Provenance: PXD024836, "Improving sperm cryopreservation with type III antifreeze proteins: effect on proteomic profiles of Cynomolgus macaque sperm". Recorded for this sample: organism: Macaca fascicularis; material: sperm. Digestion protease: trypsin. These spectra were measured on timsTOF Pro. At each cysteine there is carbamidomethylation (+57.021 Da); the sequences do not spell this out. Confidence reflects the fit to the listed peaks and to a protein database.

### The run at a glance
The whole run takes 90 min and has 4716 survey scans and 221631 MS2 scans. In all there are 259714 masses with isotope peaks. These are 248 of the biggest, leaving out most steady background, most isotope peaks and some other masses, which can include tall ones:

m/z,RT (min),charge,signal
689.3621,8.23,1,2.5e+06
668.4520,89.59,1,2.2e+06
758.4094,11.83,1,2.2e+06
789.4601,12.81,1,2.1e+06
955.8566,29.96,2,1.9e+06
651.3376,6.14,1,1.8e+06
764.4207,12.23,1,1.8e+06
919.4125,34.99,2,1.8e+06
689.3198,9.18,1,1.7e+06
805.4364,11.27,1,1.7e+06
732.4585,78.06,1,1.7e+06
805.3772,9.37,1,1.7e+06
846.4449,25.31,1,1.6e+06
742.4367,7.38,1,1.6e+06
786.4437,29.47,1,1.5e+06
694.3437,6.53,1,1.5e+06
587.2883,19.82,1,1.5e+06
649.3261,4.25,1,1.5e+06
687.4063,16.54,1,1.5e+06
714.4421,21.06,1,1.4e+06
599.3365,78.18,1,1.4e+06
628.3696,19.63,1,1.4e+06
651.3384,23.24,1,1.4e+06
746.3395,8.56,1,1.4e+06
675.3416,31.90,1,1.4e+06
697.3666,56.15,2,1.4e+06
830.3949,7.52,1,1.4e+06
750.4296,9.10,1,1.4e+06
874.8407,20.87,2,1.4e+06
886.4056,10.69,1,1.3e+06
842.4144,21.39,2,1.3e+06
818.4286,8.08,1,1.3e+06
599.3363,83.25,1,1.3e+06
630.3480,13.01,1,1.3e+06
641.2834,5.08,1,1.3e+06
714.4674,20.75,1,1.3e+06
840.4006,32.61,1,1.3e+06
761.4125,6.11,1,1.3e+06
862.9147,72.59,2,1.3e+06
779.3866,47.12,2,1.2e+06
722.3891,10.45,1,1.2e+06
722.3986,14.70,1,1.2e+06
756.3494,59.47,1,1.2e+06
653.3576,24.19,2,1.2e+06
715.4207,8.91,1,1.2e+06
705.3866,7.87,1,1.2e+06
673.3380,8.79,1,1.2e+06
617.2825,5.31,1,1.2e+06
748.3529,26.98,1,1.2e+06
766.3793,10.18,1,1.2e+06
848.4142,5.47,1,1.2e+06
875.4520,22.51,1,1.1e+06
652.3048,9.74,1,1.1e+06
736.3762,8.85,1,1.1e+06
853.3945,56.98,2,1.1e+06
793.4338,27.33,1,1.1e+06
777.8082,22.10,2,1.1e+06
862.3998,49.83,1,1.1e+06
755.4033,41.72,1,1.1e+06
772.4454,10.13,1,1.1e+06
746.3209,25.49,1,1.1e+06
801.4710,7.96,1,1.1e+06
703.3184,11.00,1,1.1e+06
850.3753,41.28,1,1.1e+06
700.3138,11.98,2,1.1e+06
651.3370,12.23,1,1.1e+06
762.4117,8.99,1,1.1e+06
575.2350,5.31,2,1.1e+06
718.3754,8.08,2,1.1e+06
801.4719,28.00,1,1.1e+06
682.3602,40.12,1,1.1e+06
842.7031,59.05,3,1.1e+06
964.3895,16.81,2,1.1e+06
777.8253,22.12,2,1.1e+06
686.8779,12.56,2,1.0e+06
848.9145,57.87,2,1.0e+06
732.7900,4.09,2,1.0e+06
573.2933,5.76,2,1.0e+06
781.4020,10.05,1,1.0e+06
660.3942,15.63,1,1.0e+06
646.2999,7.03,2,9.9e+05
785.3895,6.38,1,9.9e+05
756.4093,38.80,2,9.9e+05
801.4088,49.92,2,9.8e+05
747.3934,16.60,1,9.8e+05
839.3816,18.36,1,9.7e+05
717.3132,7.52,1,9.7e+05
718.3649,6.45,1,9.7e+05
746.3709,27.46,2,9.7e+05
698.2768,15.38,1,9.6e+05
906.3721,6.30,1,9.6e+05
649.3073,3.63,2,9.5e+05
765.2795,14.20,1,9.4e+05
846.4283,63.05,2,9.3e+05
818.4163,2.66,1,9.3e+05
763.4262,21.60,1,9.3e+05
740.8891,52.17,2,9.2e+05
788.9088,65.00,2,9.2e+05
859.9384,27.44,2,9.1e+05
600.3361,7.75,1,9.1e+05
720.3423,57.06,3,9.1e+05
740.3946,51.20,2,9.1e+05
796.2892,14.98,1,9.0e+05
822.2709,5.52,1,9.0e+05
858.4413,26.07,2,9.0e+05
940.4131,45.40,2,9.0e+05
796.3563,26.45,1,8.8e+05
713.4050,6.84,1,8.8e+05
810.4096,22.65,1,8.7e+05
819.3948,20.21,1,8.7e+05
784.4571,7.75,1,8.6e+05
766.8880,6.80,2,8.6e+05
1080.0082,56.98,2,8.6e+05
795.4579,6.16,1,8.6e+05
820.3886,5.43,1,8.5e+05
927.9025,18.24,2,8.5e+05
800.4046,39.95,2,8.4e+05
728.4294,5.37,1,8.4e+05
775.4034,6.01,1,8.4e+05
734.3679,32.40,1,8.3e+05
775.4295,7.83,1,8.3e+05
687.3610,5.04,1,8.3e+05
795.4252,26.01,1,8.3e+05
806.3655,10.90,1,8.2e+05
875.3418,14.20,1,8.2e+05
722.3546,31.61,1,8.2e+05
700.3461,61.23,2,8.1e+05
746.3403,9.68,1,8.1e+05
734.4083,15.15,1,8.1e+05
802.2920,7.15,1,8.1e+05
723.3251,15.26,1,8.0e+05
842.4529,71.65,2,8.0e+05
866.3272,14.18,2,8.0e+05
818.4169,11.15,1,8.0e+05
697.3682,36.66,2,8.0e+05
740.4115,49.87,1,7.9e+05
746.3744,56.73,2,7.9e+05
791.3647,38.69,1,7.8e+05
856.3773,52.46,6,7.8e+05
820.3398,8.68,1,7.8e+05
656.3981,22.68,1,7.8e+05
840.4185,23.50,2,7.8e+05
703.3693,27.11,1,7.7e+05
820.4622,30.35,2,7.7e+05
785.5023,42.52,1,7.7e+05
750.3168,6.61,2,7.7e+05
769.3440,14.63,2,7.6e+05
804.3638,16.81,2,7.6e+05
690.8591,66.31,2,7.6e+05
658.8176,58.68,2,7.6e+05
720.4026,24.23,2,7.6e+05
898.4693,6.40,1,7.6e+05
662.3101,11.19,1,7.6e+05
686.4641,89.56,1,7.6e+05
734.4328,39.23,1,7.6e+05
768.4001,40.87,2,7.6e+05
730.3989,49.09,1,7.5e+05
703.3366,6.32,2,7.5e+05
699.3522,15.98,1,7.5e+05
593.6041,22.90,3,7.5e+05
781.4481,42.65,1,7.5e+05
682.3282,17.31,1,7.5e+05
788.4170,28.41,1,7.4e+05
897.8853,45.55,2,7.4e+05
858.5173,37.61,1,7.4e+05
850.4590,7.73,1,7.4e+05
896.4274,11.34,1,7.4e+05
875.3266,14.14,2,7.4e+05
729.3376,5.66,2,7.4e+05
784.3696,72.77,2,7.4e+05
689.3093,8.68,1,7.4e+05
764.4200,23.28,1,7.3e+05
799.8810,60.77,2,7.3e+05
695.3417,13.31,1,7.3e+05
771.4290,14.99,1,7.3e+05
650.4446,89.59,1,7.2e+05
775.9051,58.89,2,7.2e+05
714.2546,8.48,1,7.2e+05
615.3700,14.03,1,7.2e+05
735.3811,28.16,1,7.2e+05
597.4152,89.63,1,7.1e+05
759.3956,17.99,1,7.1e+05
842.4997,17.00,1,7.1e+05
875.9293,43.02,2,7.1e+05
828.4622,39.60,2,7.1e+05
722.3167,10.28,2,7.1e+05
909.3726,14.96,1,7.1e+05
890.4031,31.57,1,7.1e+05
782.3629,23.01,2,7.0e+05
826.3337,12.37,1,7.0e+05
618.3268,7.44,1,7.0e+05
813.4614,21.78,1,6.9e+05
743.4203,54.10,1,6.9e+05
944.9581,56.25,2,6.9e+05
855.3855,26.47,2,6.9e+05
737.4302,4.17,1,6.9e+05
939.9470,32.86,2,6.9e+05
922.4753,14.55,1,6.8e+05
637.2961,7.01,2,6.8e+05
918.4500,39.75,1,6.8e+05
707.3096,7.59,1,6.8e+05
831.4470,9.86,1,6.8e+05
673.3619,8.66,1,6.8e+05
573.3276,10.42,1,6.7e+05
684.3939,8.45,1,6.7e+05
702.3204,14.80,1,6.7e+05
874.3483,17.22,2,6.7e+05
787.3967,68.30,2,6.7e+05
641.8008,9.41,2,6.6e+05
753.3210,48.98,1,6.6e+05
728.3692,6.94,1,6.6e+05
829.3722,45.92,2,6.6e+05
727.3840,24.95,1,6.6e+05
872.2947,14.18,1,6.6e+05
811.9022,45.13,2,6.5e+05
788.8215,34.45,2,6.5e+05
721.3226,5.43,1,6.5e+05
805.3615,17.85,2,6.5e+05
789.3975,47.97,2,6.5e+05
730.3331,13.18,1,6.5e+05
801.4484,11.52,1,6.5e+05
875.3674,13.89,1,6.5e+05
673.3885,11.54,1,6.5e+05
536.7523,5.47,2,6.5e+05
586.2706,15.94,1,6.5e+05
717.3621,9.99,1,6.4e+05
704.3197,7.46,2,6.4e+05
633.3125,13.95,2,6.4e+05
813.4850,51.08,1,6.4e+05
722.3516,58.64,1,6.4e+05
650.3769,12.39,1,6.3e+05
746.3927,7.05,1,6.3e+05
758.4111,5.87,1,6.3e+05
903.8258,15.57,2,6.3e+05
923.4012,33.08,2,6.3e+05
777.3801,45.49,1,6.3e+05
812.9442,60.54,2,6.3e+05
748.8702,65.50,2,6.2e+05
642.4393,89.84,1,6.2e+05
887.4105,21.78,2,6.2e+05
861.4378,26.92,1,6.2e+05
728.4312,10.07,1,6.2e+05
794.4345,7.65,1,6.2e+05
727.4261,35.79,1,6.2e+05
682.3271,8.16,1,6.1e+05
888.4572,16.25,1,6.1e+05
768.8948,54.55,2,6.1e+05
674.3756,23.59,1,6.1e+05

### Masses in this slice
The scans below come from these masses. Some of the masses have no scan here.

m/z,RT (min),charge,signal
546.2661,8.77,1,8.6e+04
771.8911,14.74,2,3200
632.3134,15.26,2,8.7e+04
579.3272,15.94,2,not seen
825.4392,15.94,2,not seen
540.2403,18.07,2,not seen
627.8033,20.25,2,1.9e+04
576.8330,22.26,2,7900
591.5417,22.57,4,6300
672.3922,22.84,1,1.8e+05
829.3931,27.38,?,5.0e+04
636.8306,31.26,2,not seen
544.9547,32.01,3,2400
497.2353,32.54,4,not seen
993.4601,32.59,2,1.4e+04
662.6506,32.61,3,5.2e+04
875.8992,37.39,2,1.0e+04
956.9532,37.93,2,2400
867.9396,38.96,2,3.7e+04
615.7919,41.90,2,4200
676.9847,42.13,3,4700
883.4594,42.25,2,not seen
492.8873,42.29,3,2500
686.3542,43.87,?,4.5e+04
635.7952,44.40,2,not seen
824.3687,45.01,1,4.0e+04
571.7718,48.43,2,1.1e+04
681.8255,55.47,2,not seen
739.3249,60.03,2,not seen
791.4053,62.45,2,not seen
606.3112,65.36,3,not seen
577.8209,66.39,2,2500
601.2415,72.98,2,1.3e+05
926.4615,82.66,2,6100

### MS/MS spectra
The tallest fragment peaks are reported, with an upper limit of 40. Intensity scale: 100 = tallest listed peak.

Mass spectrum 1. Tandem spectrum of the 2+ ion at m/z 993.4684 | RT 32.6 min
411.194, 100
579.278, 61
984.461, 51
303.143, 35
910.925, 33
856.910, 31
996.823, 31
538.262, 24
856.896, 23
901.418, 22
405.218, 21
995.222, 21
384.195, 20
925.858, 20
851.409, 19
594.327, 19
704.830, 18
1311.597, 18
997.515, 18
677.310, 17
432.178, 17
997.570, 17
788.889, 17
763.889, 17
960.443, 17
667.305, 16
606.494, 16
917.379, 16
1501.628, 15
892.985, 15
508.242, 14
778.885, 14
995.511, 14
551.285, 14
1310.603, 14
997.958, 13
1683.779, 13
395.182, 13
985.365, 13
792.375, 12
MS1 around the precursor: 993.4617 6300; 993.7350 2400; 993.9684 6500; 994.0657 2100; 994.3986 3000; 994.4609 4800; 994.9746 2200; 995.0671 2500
Best hit: SSVHPAPPLHESMALEHF
Est. probability: 0.90
Peak labels: 303.143 [y(2)] | 405.218 [internal-VHPA] | 411.194 [b(4)] | 432.178 [y(3)] | 508.242 [b(5)] | 551.285 [a(6)] | 579.278 [b(6)] | 856.910 [y(15)++] | 910.925 [b(17)++] | 984.461 [precursor-H2O++] | 1310.603 [y(11)] | 1311.597 [y(11) 13C] | 1683.779 [b(16)]

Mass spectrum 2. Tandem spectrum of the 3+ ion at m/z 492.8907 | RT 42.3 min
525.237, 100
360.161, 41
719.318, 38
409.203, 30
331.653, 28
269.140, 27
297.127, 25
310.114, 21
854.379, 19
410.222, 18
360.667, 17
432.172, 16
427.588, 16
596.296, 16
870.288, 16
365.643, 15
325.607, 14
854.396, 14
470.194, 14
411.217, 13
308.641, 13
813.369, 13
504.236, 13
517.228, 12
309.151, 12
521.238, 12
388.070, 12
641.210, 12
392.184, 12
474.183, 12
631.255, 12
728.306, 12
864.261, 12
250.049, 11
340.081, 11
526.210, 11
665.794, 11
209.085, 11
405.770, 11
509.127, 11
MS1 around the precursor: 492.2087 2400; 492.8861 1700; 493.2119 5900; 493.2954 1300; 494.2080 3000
Best hit: QWID[Dehydrated]HGYWFDK
Est. probability: 0.55
Peak labels: 297.127 [b(2)-H2O] | 331.653 [b(5)++] | 360.161 [b(6)++] | 392.184 [y(3)-NH3] | 409.203 [y(3)] | 410.222 [b(3)-H2O] | 525.237 [b(4)] | 526.210 [b(8)-NH3++] | 665.794 [y(10)-H2O++] | 719.318 [b(6)]

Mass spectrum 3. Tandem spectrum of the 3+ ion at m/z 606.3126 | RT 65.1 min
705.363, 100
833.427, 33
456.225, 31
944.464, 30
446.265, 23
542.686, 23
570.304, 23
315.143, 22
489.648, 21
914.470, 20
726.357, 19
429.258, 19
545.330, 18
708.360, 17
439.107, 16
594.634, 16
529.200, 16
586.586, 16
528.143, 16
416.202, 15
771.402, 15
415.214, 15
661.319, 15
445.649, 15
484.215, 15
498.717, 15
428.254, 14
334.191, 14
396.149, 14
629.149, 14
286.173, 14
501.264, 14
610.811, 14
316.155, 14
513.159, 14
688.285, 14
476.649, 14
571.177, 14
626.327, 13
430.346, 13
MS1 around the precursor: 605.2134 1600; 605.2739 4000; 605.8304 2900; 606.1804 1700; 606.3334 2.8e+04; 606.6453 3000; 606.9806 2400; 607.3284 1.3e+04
Best hit: no peptide assigned

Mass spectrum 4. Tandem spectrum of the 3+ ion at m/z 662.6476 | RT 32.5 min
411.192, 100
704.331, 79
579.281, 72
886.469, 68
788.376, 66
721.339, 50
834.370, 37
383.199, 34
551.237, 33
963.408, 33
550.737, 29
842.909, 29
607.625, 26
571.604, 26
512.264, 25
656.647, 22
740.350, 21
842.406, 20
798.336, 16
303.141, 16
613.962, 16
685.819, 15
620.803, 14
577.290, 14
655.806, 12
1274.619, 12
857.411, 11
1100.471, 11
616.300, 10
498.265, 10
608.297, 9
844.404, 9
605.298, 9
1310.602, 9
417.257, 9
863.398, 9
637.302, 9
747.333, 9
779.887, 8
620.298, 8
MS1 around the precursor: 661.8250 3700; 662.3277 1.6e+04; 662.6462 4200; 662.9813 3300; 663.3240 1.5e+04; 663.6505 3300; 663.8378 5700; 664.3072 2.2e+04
The same neutral mass as scan 1, in a different charge state and at about the same time. Recurring here: that scan's b(4), b(6), y(2) and y(11).
Best hit: SSVHPAPPLHESMALEHF
Est. probability: 0.99
Peak labels: 303.141 [y(2)] | 383.199 [a(4)] | 411.192 [b(4)] | 512.264 [b(10)++] | 550.737 [y(9)++] | 551.237 [y(9)++ 13C] | 571.604 [y(15)+++] | 579.281 [b(6)] | 616.300 [y(5)] | 620.298 [b(12)++] | 655.806 [y(11)++] | 656.647 [precursor-H2O+++] | 685.819 [b(13)++] | 704.331 [y(12)++] | 721.339 [b(14)++] | 747.333 [y(6)] | 788.376 [y(14)++] | 834.370 [y(7)] | 842.406 [b(16)++] | 842.909 [b(16)++ 13C] | 886.469 [b(9)] | 963.408 [y(8)] | 1100.471 [y(9)] | 1310.602 [y(11)]

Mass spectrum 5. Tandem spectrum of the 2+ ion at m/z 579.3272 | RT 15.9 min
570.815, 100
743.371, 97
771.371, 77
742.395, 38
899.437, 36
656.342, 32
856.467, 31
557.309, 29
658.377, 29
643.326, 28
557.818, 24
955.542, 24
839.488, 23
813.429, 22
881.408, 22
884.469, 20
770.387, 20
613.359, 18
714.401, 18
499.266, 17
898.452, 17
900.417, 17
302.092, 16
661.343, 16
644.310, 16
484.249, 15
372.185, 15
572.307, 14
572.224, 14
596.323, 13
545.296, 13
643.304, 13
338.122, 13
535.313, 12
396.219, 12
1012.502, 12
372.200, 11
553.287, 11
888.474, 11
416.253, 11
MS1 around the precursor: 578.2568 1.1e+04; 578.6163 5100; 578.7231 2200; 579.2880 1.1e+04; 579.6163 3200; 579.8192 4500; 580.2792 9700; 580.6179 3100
Best hit: RLTELEAAVR
Est. probability: 0.99
Peak labels: 416.253 [y(4)] | 545.296 [y(5)] | 570.815 [precursor-NH3++] | 596.323 [b(5)-NH3] | 613.359 [b(5)] | 658.377 [y(6)] | 714.401 [a(6)] | 742.395 [b(6)] | 770.387 [y(7)-NH3] | 813.429 [b(7)] | 884.469 [b(8)] | 888.474 [y(8)]

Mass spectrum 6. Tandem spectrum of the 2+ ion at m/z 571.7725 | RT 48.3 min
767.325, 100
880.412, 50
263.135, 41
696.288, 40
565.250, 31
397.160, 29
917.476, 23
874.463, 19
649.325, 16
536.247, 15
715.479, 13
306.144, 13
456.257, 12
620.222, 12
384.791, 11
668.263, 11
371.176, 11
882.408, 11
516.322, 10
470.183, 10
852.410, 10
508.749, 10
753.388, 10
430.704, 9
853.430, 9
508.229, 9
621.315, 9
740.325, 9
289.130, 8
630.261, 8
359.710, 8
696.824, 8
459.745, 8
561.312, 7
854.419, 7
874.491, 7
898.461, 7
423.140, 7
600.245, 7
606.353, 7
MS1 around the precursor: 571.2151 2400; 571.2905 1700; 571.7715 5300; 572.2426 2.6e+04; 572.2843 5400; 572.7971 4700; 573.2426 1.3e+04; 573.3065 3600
Best hit: VCHPAMALPF
Est. probability: 0.99
Peak labels: 263.135 [y(2)] | 397.160 [b(3)] | 565.250 [b(5)] | 649.325 [y(6)] | 696.288 [b(6)] | 767.325 [b(7)] | 852.410 [a(8)] | 880.412 [b(8)]

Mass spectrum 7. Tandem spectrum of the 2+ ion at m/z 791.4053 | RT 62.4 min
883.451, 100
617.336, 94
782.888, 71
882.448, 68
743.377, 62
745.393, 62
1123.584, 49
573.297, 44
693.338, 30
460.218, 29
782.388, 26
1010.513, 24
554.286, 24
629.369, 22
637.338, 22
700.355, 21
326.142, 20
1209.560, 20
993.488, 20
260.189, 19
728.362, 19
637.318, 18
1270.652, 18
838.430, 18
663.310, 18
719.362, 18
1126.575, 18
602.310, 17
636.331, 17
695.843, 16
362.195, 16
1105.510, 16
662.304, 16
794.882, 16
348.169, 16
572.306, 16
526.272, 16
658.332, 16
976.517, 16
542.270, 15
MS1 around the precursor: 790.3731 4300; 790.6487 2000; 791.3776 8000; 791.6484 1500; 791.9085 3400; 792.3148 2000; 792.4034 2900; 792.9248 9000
Best hit: PVDFLQHQGWGGIK
Est. probability: 0.99
Peak labels: 260.189 [y(2)] | 526.272 [internal-FLQH] | 554.286 [b(5)-H2O] | 572.306 [b(5)] | 617.336 [y(6)] | 693.338 [y(12)++] | 700.355 [b(6)] | 728.362 [y(7)-NH3] | 745.393 [y(7)] | 782.388 [precursor-H2O++] | 782.888 [precursor-NH3++] | 882.448 [y(8)] | 993.488 [y(9)-NH3] | 1010.513 [y(9)] | 1123.584 [y(10)] | 1270.652 [y(11)]

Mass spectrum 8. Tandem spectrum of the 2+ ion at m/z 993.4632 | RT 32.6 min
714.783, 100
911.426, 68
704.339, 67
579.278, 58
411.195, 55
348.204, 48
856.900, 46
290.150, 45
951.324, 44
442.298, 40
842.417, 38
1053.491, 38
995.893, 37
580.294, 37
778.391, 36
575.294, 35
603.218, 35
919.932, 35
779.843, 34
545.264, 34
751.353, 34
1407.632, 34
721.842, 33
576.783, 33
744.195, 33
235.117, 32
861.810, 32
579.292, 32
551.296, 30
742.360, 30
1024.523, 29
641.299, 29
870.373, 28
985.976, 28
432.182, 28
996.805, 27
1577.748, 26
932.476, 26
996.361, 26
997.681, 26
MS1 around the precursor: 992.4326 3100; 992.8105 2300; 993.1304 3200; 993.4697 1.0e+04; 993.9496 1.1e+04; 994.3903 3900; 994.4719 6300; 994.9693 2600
Same neutral mass as scan 4, at another charge and at about the same time. The peaks in common include scan 4's b(4), b(6), b(16)++ and y(12)++.
Best hit: SSVHPAPPLHESMALEHF
Est. probability: 0.90
Peak labels: 411.195 [b(4)] | 432.182 [y(3)] | 545.264 [y(4)] | 576.783 [b(11)++] | 579.292 [b(6)] | 704.339 [y(12)++] | 842.417 [b(16)++] | 856.900 [y(15)++] | 1407.632 [y(12)]

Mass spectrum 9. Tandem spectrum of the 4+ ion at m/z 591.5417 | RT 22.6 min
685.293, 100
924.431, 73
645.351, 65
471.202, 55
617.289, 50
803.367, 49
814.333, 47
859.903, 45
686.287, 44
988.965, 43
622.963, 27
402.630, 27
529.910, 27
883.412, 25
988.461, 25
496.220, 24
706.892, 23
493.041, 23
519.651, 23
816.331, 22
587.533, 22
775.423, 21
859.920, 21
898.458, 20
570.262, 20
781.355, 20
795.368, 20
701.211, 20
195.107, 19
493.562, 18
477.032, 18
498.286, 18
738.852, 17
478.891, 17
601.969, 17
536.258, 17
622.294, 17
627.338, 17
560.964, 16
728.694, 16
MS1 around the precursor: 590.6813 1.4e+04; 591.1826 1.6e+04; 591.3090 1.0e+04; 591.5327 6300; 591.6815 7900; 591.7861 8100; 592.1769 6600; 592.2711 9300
Best hit: QTMQVDE[Dehydrated]HARPQTTLEQLQK
Est. probability: 0.15
Other contenders: QTMQVD[Dehydrated]EHARPQTTLEQLQK, 0.10; QT[Dehydrated]MQVDEHARPQTTLEQLQK, 0.10
The fragments leave the site open.
Peak labels for the leading candidate: 471.202 [b(4)-H2O] | 570.262 [b(5)-H2O] | 627.338 [y(5)-H2O] | 645.351 [y(5)] | 685.293 [b(6)-H2O] | 706.892 [y(12)++] | 775.423 [y(13)++] | 803.367 [b(14)++] | 814.333 [b(7)] | 859.903 [b(15)++] | 924.431 [b(16)++] | 988.461 [b(17)++] | 988.965 [b(17)++ 13C]

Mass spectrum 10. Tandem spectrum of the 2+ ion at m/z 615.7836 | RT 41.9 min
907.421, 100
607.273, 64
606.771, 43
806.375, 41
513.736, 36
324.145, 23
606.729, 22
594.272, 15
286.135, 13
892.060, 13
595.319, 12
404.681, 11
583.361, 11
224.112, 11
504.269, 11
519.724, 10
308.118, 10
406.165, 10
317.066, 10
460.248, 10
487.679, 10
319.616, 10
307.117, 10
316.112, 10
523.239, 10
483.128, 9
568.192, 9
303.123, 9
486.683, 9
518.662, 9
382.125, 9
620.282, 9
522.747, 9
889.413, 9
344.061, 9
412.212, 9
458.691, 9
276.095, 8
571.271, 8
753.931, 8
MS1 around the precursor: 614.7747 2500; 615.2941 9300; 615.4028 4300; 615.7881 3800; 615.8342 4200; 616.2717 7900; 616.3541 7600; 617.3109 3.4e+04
Best hit: WHTSMQVADR
Est. probability: 0.80
Peak labels: 324.145 [b(2)] | 460.248 [y(4)] | 513.736 [y(9)-H2O++] | 519.724 [b(9)-H2O++] | 522.747 [y(9)++] | 571.271 [y(5)-NH3] | 606.771 [precursor-H2O++] | 607.273 [precursor-NH3++] | 806.375 [y(7)] | 889.413 [y(8)-H2O] | 907.421 [y(8)]

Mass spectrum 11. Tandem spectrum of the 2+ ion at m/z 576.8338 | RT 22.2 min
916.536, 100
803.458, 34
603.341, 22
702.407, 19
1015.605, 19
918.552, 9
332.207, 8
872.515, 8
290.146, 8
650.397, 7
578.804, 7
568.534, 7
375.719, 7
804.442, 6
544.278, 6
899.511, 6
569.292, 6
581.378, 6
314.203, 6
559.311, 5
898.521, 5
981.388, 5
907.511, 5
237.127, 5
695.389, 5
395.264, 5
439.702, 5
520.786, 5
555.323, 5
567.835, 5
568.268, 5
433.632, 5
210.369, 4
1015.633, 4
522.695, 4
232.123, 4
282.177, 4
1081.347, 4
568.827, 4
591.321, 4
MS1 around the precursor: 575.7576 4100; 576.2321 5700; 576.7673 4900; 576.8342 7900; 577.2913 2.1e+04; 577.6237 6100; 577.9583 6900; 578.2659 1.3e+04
Best hit: HVLTVVTIDR
Est. probability: 0.99
Peak labels: 290.146 [y(2)] | 314.203 [internal-VLT] | 332.207 [b(3)-H2O] | 567.835 [precursor-H2O++] | 603.341 [y(5)] | 702.407 [y(6)] | 803.458 [y(7)] | 898.521 [y(8)-H2O] | 899.511 [y(8)-NH3] | 916.536 [y(8)] | 1015.605 [y(9)]

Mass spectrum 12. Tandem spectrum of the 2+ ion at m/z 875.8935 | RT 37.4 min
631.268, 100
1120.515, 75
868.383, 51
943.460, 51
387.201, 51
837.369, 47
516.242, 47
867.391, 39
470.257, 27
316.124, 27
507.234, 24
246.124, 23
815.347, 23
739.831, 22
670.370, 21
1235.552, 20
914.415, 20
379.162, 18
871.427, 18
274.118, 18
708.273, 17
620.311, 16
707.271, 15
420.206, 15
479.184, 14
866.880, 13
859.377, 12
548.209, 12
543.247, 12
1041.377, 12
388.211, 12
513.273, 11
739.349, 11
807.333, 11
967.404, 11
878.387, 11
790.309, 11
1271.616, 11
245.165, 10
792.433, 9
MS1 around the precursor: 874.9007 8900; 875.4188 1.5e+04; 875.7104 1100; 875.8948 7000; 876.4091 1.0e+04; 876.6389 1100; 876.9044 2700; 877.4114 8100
Best hit: CLLEDPSVGCISGSEK
Est. probability: 0.99
Peak labels: 246.124 [a(2)] | 274.118 [b(2)] | 387.201 [b(3)] | 420.206 [y(4)] | 507.234 [y(5)] | 516.242 [b(4)] | 620.311 [y(6)] | 631.268 [b(5)] | 815.347 [b(7)] | 837.369 [y(8)] | 866.880 [precursor-H2O++] | 867.391 [precursor-NH3++] | 914.415 [b(8)] | 1120.515 [y(11)] | 1235.552 [y(12)]

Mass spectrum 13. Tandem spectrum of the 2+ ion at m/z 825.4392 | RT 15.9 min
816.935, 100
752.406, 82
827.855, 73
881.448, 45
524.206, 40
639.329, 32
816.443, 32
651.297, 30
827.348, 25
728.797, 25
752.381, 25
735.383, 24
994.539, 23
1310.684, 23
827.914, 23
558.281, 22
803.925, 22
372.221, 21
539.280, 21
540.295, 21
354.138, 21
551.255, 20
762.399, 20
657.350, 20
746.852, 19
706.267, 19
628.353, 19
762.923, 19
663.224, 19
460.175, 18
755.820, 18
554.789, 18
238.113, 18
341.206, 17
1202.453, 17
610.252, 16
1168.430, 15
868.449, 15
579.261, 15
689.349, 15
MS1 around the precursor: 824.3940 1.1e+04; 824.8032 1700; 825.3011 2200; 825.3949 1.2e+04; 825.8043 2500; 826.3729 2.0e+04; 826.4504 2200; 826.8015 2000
Best hit: QVLSEVIESHRPQK
Est. probability: 0.90
Peak labels: 354.138 [internal-ESH] | 372.221 [y(3)] | 539.280 [b(5)-H2O] | 639.329 [b(6)-NH3] | 735.383 [y(6)-NH3] | 752.406 [y(6)] | 816.443 [precursor-H2O++] | 816.935 [precursor-NH3++] | 881.448 [y(7)] | 994.539 [y(8)]

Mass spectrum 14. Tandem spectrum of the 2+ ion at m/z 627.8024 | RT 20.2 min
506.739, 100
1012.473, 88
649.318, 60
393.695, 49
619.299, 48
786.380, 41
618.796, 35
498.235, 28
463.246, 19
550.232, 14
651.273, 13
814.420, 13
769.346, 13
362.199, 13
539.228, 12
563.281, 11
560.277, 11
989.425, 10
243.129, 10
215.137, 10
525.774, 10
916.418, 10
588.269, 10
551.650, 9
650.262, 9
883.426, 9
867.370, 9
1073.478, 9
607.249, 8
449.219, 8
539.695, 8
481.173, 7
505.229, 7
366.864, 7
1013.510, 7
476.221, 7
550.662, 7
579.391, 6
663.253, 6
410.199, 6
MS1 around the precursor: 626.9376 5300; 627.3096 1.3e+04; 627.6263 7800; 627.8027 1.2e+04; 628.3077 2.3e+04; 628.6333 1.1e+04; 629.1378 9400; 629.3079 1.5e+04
Best hit: ELPEHWTNTK
Est. probability: 0.99
Peak labels: 215.137 [a(2)] | 243.129 [b(2)] | 362.199 [y(3)] | 393.695 [y(6)++] | 463.246 [y(4)] | 506.739 [y(8)++] | 539.228 [internal-HWTN] | 550.232 [internal-PEHW] | 563.281 [y(9)++] | 588.269 [b(5)-H2O] | 618.796 [precursor-H2O++] | 619.299 [precursor-H2O++ 13C] | 649.318 [y(5)] | 786.380 [y(6)] | 1012.473 [y(8)]

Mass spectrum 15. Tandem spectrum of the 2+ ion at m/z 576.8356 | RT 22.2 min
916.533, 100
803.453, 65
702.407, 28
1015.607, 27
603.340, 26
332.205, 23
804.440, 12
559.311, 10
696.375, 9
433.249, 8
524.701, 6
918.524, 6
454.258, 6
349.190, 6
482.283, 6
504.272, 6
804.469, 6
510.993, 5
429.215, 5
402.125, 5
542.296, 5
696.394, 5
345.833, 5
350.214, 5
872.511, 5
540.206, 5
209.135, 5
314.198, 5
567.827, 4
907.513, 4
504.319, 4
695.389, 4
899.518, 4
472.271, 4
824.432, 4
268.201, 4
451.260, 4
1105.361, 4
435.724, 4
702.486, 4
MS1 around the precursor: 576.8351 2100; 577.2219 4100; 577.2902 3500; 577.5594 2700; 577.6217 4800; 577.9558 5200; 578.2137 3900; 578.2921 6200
The same precursor as scan 11 and at about the same time. Recurring here: that scan's y(5), y(6), y(7), y(8) and y(9).
Best hit: HVLTVVTIDR
Est. probability: 0.99
Peak labels: 209.135 [a(2)] | 332.205 [b(3)-H2O] | 350.214 [b(3)] | 433.249 [b(4)-H2O] | 451.260 [b(4)] | 504.272 [y(4)] | 567.827 [precursor-H2O++] | 603.340 [y(5)] | 702.407 [y(6)] | 803.453 [y(7)] | 899.518 [y(8)-NH3] | 916.533 [y(8)] | 1015.607 [y(9)]

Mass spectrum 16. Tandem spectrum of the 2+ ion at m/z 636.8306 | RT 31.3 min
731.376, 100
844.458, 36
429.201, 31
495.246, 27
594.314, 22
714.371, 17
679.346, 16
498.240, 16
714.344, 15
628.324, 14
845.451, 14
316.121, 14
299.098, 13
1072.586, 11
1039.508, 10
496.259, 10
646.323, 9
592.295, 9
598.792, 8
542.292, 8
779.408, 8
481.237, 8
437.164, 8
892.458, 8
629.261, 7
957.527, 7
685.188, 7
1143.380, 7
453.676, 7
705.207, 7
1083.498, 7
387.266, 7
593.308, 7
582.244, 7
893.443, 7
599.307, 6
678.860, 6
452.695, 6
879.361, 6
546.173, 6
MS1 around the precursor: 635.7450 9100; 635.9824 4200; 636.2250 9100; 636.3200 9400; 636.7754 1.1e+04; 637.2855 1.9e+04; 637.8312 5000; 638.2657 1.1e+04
Best hit: SNNLIHVNFSK
Est. probability: 0.99
Peak labels: 299.098 [b(3)-NH3] | 316.121 [b(3)] | 429.201 [b(4)] | 495.246 [y(4)] | 498.240 [internal-HVNF] | 542.292 [b(5)] | 593.308 [y(10)++] | 594.314 [y(5)] | 628.324 [precursor-NH3++] | 679.346 [b(6)] | 714.344 [y(6)-NH3] | 731.376 [y(6)] | 844.458 [y(7)] | 892.458 [b(8)] | 957.527 [y(8)] | 1039.508 [b(9)]

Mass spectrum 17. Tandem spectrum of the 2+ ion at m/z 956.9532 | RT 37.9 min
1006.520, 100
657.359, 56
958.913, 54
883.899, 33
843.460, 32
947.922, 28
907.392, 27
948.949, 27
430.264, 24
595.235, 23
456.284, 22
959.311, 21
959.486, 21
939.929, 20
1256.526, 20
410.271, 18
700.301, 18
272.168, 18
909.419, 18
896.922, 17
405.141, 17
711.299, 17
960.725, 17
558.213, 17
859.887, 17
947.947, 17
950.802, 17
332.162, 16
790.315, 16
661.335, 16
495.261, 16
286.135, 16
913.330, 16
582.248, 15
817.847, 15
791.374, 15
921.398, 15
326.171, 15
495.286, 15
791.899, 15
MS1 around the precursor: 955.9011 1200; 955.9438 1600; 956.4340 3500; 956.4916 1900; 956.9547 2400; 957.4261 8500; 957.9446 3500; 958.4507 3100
Best hit: TMVTCGGTVYSVGGSIAPR
Est. probability: 0.85
Peak labels: 272.168 [y(2)] | 332.162 [b(3)] | 456.284 [y(4)] | 657.359 [y(7)] | 790.315 [b(8)-H2O] | 791.374 [y(16)++] | 843.460 [y(9)] | 907.392 [b(9)] | 947.947 [precursor-H2O++] | 1006.520 [y(10)]

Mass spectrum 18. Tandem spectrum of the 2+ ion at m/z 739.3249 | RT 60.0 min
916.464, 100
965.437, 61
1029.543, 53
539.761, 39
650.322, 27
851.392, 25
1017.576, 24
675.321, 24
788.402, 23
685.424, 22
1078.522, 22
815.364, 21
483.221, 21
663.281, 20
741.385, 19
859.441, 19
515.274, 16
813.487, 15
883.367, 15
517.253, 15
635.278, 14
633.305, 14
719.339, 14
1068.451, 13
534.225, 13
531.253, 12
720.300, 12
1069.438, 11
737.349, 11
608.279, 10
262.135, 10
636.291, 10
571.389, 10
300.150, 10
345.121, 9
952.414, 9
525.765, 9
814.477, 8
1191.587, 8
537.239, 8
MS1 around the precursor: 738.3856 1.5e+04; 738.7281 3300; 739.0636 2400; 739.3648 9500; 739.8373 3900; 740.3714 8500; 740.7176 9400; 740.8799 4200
Best hit: [Gln->pyro-Glu]-QWIDHGYWFDK
Est. probability: 0.90
Peak labels: 262.135 [y(2)] | 534.225 [y(8)++] | 663.281 [b(5)] | 720.300 [b(6)] | 815.364 [y(6)] | 883.367 [b(7)] | 952.414 [y(7)] | 1069.438 [b(8)]

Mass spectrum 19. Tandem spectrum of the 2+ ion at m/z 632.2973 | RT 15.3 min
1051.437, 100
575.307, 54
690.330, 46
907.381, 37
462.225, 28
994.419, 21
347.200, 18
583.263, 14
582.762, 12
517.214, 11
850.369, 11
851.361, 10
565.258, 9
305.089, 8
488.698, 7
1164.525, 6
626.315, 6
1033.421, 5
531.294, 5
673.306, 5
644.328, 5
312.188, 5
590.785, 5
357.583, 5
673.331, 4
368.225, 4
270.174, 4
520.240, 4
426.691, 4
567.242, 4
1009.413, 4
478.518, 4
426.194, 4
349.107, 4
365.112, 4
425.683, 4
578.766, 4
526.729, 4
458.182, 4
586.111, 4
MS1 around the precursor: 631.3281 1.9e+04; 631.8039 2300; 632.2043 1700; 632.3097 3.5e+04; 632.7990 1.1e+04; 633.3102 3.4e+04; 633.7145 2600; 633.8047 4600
Best hit: VIGSGCN[Deamidated]LDTAR
Est. probability: 0.99
Peak labels: 270.174 [b(3)] | 305.089 [internal-SGC] | 347.200 [y(3)] | 425.683 [y(7)++] | 462.225 [y(4)] | 488.698 [y(9)-H2O++] | 517.214 [y(10)-H2O++] | 575.307 [y(5)] | 582.762 [y(11)++] | 583.263 [y(11)++ 13C] | 673.306 [y(6)-NH3] | 690.330 [y(6)] | 850.369 [y(7)] | 907.381 [y(8)] | 994.419 [y(9)] | 1033.421 [y(10)-H2O] | 1051.437 [y(10)] | 1164.525 [y(11)]

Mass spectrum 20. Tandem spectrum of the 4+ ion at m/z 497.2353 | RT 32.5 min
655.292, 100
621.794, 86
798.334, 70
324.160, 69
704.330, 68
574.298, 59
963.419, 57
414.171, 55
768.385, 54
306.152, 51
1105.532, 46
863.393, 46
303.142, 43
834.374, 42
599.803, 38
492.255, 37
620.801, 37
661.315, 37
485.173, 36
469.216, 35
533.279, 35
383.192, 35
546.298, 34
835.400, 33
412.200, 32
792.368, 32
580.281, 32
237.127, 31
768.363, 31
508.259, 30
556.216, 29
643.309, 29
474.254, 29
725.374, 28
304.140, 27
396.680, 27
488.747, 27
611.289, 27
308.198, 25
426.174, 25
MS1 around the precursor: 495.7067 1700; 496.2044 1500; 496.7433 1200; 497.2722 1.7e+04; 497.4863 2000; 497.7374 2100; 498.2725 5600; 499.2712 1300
The same neutral mass as scan 4, at another charge and at about the same time. Shared peaks include that scan's y(2), y(7), y(8) and y(12)++.
Best hit: SSVHPAPPLHESMALEHF
Est. probability: 0.90
Peak labels: 303.142 [y(2)] | 414.171 [y(3)-H2O] | 508.259 [b(5)] | 611.289 [b(12)-H2O++] | 704.330 [y(12)++] | 834.374 [y(7)] | 963.419 [y(8)]

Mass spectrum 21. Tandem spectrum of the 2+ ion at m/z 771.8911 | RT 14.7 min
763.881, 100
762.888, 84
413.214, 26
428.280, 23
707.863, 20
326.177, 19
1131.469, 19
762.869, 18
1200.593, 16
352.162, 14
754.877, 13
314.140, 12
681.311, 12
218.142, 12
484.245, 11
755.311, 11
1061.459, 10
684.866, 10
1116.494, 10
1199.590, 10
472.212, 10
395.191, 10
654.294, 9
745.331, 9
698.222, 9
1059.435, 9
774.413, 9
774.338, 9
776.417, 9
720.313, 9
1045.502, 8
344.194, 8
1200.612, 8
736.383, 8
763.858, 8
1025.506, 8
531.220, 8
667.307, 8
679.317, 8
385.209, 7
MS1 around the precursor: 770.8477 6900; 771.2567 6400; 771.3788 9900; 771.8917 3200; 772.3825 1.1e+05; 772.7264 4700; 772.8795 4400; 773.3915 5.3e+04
Best hit: QSKPQDASCLPALK
Est. probability: 0.50
Peak labels: 326.177 [b(3)-H2O] | 344.194 [b(3)] | 428.280 [y(4)] | 667.307 [b(6)-NH3] | 707.863 [y(13)++] | 762.888 [precursor-H2O++] | 1199.590 [y(11)]

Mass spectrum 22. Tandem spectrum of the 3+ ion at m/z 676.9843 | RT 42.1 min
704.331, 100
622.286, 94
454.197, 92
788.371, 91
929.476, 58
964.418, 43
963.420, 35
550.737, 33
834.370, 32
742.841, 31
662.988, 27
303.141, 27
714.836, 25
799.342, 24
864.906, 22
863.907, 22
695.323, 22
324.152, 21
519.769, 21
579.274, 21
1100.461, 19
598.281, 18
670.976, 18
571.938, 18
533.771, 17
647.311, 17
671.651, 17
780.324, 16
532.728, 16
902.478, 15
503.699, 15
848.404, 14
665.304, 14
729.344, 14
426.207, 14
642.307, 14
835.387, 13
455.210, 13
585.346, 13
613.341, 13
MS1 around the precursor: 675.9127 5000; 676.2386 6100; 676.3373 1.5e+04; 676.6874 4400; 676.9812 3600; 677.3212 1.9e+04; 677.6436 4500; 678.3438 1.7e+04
Best hit: [Carbamyl]-SSVHPAPPLHESMALEHF
Est. probability: 0.35
Peak labels: 303.141 [y(2)] | 426.207 [a(4)] | 454.197 [b(4)] | 533.771 [b(10)++] | 550.737 [y(9)++] | 598.281 [y(10)-H2O++] | 613.341 [internal-PAPPLH] | 622.286 [b(6)] | 670.976 [precursor-H2O+++] | 695.323 [y(12)-H2O++] | 704.331 [y(12)++] | 729.344 [y(6)-H2O] | 742.841 [b(14)++] | 788.371 [y(14)++] | 834.370 [y(7)] | 863.907 [b(16)++] | 929.476 [b(9)] | 963.420 [y(8)] | 1100.461 [y(9)]

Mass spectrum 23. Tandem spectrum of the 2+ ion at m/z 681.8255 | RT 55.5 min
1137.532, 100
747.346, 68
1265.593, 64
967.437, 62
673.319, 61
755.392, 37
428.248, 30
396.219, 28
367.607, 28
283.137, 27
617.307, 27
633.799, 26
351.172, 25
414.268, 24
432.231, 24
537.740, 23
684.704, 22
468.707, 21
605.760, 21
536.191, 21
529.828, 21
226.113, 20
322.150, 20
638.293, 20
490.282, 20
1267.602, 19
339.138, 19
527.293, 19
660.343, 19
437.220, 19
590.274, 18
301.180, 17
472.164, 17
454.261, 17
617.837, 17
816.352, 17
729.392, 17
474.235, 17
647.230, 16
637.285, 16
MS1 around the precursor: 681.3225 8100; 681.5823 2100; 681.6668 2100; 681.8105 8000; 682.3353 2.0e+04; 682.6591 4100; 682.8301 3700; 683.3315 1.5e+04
Best hit: PQGLGYWEAWR
Est. probability: 0.99
Peak labels: 226.113 [b(2)] | 283.137 [b(3)] | 396.219 [b(4)] | 432.231 [y(3)] | 673.319 [precursor-NH3++] | 747.346 [y(5)] | 967.437 [y(7)] | 1137.532 [y(9)] | 1265.593 [y(10)]

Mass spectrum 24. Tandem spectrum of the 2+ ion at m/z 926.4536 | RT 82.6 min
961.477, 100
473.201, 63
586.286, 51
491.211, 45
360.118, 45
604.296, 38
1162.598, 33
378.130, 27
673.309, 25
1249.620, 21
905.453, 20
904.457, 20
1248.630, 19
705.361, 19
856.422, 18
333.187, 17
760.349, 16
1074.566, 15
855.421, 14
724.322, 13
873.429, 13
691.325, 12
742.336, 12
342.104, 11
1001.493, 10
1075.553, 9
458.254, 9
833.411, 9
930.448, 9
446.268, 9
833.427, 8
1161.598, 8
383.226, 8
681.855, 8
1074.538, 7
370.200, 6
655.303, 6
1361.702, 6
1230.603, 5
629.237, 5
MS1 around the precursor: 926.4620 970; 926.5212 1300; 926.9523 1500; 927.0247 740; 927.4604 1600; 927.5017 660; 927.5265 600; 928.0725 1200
Best hit: no confident match

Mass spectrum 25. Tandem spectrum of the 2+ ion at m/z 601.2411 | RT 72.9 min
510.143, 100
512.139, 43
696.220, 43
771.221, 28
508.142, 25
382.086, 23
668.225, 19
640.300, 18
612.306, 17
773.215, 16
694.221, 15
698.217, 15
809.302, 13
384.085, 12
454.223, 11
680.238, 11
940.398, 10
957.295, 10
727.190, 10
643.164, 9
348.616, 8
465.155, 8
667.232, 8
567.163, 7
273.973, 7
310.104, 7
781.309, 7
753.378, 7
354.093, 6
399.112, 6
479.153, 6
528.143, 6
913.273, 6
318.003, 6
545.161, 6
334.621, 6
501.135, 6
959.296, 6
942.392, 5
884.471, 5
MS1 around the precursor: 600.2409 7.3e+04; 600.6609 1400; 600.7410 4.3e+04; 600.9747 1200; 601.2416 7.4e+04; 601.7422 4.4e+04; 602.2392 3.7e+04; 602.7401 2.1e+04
Best hit: CTLQHSDPED
Est. probability: 0.40
Peak labels: 640.300 [b(5)] | 809.302 [y(7)-H2O] | 940.398 [y(8)]

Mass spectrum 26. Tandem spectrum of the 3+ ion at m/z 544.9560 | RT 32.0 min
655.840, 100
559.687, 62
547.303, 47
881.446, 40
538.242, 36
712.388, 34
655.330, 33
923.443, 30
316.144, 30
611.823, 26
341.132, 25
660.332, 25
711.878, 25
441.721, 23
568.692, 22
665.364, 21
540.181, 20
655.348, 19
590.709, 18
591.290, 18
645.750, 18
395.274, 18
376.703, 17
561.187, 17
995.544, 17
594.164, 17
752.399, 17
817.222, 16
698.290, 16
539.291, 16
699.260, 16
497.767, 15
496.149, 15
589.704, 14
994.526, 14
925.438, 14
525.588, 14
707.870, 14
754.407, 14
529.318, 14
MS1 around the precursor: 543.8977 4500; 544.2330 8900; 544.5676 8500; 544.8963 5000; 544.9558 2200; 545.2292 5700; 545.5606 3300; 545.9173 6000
Best hit: [Gln->pyro-Glu]-QVLSEVIESHRPQK
Est. probability: 0.90
Peak labels: 316.144 [internal-SEV] | 376.703 [y(6)++] | 497.767 [y(8)++] | 547.303 [y(9)++] | 611.823 [y(10)++] | 655.330 [y(11)++] | 711.878 [y(12)++] | 752.399 [b(7)] | 881.446 [b(8)] | 994.526 [y(8)]

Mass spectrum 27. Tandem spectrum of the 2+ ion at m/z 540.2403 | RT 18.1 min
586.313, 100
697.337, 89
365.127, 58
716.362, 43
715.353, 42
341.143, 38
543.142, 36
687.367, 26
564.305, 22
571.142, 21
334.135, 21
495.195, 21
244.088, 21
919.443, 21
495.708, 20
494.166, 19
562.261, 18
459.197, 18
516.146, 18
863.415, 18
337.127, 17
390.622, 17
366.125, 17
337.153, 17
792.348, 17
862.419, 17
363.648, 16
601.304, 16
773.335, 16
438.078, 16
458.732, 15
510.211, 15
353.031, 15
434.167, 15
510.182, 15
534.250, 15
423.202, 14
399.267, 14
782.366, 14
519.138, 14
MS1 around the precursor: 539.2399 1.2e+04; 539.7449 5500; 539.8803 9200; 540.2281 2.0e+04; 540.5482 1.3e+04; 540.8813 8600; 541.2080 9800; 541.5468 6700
Best hit: CGFEPDQVK
Est. probability: 0.99
Peak labels: 334.135 [internal-GFE] | 337.127 [a(3)] | 341.143 [internal-PDQ] | 365.127 [b(3)] | 423.202 [y(7)-NH3++] | 494.166 [b(4)] | 586.313 [y(5)] | 697.337 [y(6)-H2O] | 715.353 [y(6)] | 862.419 [y(7)] | 863.415 [y(7) 13C] | 919.443 [y(8)]

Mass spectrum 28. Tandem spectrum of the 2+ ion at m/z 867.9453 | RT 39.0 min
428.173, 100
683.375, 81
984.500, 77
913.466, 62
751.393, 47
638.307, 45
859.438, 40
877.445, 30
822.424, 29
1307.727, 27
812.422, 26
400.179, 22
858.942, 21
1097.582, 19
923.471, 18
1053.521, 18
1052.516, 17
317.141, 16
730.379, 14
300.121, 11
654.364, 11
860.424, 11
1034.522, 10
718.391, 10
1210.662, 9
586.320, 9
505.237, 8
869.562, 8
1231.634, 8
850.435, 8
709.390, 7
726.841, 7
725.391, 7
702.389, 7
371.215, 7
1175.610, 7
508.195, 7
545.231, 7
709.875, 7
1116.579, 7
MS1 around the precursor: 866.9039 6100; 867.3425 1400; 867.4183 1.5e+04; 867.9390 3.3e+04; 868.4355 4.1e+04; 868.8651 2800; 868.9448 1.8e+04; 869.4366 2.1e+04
Best hit: PSDQPLLATEPSLNPR
Est. probability: 0.99
Peak labels: 300.121 [b(3)] | 400.179 [a(4)] | 428.173 [b(4)] | 508.195 [b(5)-NH3] | 586.320 [y(5)] | 638.307 [b(6)] | 654.364 [y(12)++] | 683.375 [y(6)] | 709.390 [y(13)-H2O++] | 709.875 [y(13)-NH3++] | 718.391 [y(13)++] | 751.393 [b(7)] | 812.422 [y(7)] | 822.424 [b(8)] | 858.942 [precursor-H2O++] | 859.438 [precursor-NH3++] | 913.466 [y(8)] | 923.471 [b(9)] | 984.500 [y(9)] | 1052.516 [b(10)] | 1053.521 [b(10) 13C] | 1097.582 [y(10)] | 1210.662 [y(11)] | 1307.727 [y(12)]

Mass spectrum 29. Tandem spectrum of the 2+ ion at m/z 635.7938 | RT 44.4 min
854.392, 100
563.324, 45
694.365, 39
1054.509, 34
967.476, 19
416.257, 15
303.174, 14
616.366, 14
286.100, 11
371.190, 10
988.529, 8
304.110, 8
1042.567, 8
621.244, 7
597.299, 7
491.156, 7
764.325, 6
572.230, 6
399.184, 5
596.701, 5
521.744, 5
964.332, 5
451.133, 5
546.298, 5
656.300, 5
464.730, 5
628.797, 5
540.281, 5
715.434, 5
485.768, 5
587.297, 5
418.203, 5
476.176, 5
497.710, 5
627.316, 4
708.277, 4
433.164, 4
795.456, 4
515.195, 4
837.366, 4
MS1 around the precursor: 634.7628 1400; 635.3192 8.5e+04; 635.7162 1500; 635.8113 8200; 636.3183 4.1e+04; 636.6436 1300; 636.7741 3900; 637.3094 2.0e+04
Best hit: TDSICMFLQR
Est. probability: 0.99
Peak labels: 286.100 [b(3)-H2O] | 303.174 [y(2)] | 304.110 [b(3)] | 399.184 [b(4)-H2O] | 416.257 [y(3)] | 476.176 [internal-DSIC] | 546.298 [y(4)-NH3] | 563.324 [y(4)] | 694.365 [y(5)] | 837.366 [y(6)-NH3] | 854.392 [y(6)] | 967.476 [y(7)] | 1054.509 [y(8)]

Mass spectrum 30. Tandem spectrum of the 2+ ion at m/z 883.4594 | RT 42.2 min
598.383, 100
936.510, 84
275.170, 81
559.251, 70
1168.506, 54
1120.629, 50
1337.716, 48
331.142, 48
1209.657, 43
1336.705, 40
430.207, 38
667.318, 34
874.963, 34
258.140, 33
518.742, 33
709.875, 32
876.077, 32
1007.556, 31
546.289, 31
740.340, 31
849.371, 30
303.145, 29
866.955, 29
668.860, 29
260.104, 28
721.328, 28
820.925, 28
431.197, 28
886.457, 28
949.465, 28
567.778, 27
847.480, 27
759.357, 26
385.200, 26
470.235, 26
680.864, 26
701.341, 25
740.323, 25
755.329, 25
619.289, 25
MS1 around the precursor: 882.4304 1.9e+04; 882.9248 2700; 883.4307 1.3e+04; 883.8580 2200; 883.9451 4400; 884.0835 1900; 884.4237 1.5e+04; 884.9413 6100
Best hit: GAMAVESLASHNPLIQK
Est. probability: 0.99
Peak labels: 258.140 [y(2)-NH3] | 260.104 [b(3)] | 275.170 [y(2)] | 303.145 [a(4)] | 331.142 [b(4)] | 430.207 [b(5)] | 518.742 [b(11)-H2O++] | 559.251 [b(6)] | 598.383 [y(5)] | 668.860 [y(12)++] | 709.875 [y(13)-NH3++] | 759.357 [b(8)] | 874.963 [precursor-NH3++] | 936.510 [y(8)] | 1007.556 [y(9)] | 1120.629 [y(10)] | 1336.705 [y(12)] | 1337.716 [y(12) 13C]

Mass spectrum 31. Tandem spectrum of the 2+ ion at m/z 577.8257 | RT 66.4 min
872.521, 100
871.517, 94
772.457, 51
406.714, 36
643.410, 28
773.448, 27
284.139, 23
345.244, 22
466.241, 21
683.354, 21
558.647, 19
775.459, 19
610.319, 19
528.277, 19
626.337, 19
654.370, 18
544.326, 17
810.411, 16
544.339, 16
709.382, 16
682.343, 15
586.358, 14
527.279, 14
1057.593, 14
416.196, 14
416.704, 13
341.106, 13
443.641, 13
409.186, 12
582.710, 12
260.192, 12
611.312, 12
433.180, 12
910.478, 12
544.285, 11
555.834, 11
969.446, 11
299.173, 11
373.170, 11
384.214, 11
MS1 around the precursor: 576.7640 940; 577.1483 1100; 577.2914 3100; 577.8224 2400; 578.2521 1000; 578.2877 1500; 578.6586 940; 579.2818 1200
Best hit: PWVEVAQVVK
Est. probability: 0.99
Peak labels: 284.139 [b(2)] | 345.244 [y(3)] | 544.339 [y(5)] | 611.312 [b(5)] | 643.410 [y(6)] | 682.343 [b(6)] | 772.457 [y(7)] | 810.411 [b(7)] | 871.517 [y(8)] | 872.521 [y(8) 13C] | 1057.593 [y(9)]

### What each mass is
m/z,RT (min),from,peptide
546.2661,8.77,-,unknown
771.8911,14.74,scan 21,QSKPQDASCLPALK (only a guess)
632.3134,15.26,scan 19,VIGSGCN[Deamidated]LDTAR
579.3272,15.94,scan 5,RLTELEAAVR
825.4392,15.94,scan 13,QVLSEVIESHRPQK
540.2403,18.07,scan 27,CGFEPDQVK
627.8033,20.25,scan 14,ELPEHWTNTK
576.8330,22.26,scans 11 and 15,HVLTVVTIDR
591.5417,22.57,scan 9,QTMQVDE[Dehydrated]HARPQTTLEQLQK (only a guess)
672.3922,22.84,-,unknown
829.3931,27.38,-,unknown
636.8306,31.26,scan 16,SNNLIHVNFSK
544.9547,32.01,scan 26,[Gln->pyro-Glu]-QVLSEVIESHRPQK
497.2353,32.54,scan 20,SSVHPAPPLHESMALEHF
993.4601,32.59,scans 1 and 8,SSVHPAPPLHESMALEHF
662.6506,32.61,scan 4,SSVHPAPPLHESMALEHF
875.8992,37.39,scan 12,CLLEDPSVGCISGSEK
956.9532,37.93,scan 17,TMVTCGGTVYSVGGSIAPR
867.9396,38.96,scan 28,PSDQPLLATEPSLNPR
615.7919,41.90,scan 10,WHTSMQVADR (uncertain)
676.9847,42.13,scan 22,[Carbamyl]-SSVHPAPPLHESMALEHF (only a guess)
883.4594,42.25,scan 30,GAMAVESLASHNPLIQK
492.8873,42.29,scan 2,QWID[Dehydrated]HGYWFDK (uncertain)
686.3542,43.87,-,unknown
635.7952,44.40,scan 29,TDSICMFLQR
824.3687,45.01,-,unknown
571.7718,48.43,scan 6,VCHPAMALPF
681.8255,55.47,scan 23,PQGLGYWEAWR
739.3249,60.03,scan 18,[Gln->pyro-Glu]-QWIDHGYWFDK
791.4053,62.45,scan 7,PVDFLQHQGWGGIK
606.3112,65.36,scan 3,unknown
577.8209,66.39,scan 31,PWVEVAQVVK
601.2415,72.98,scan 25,CTLQHSDPED (only a guess)
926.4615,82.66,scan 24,unknown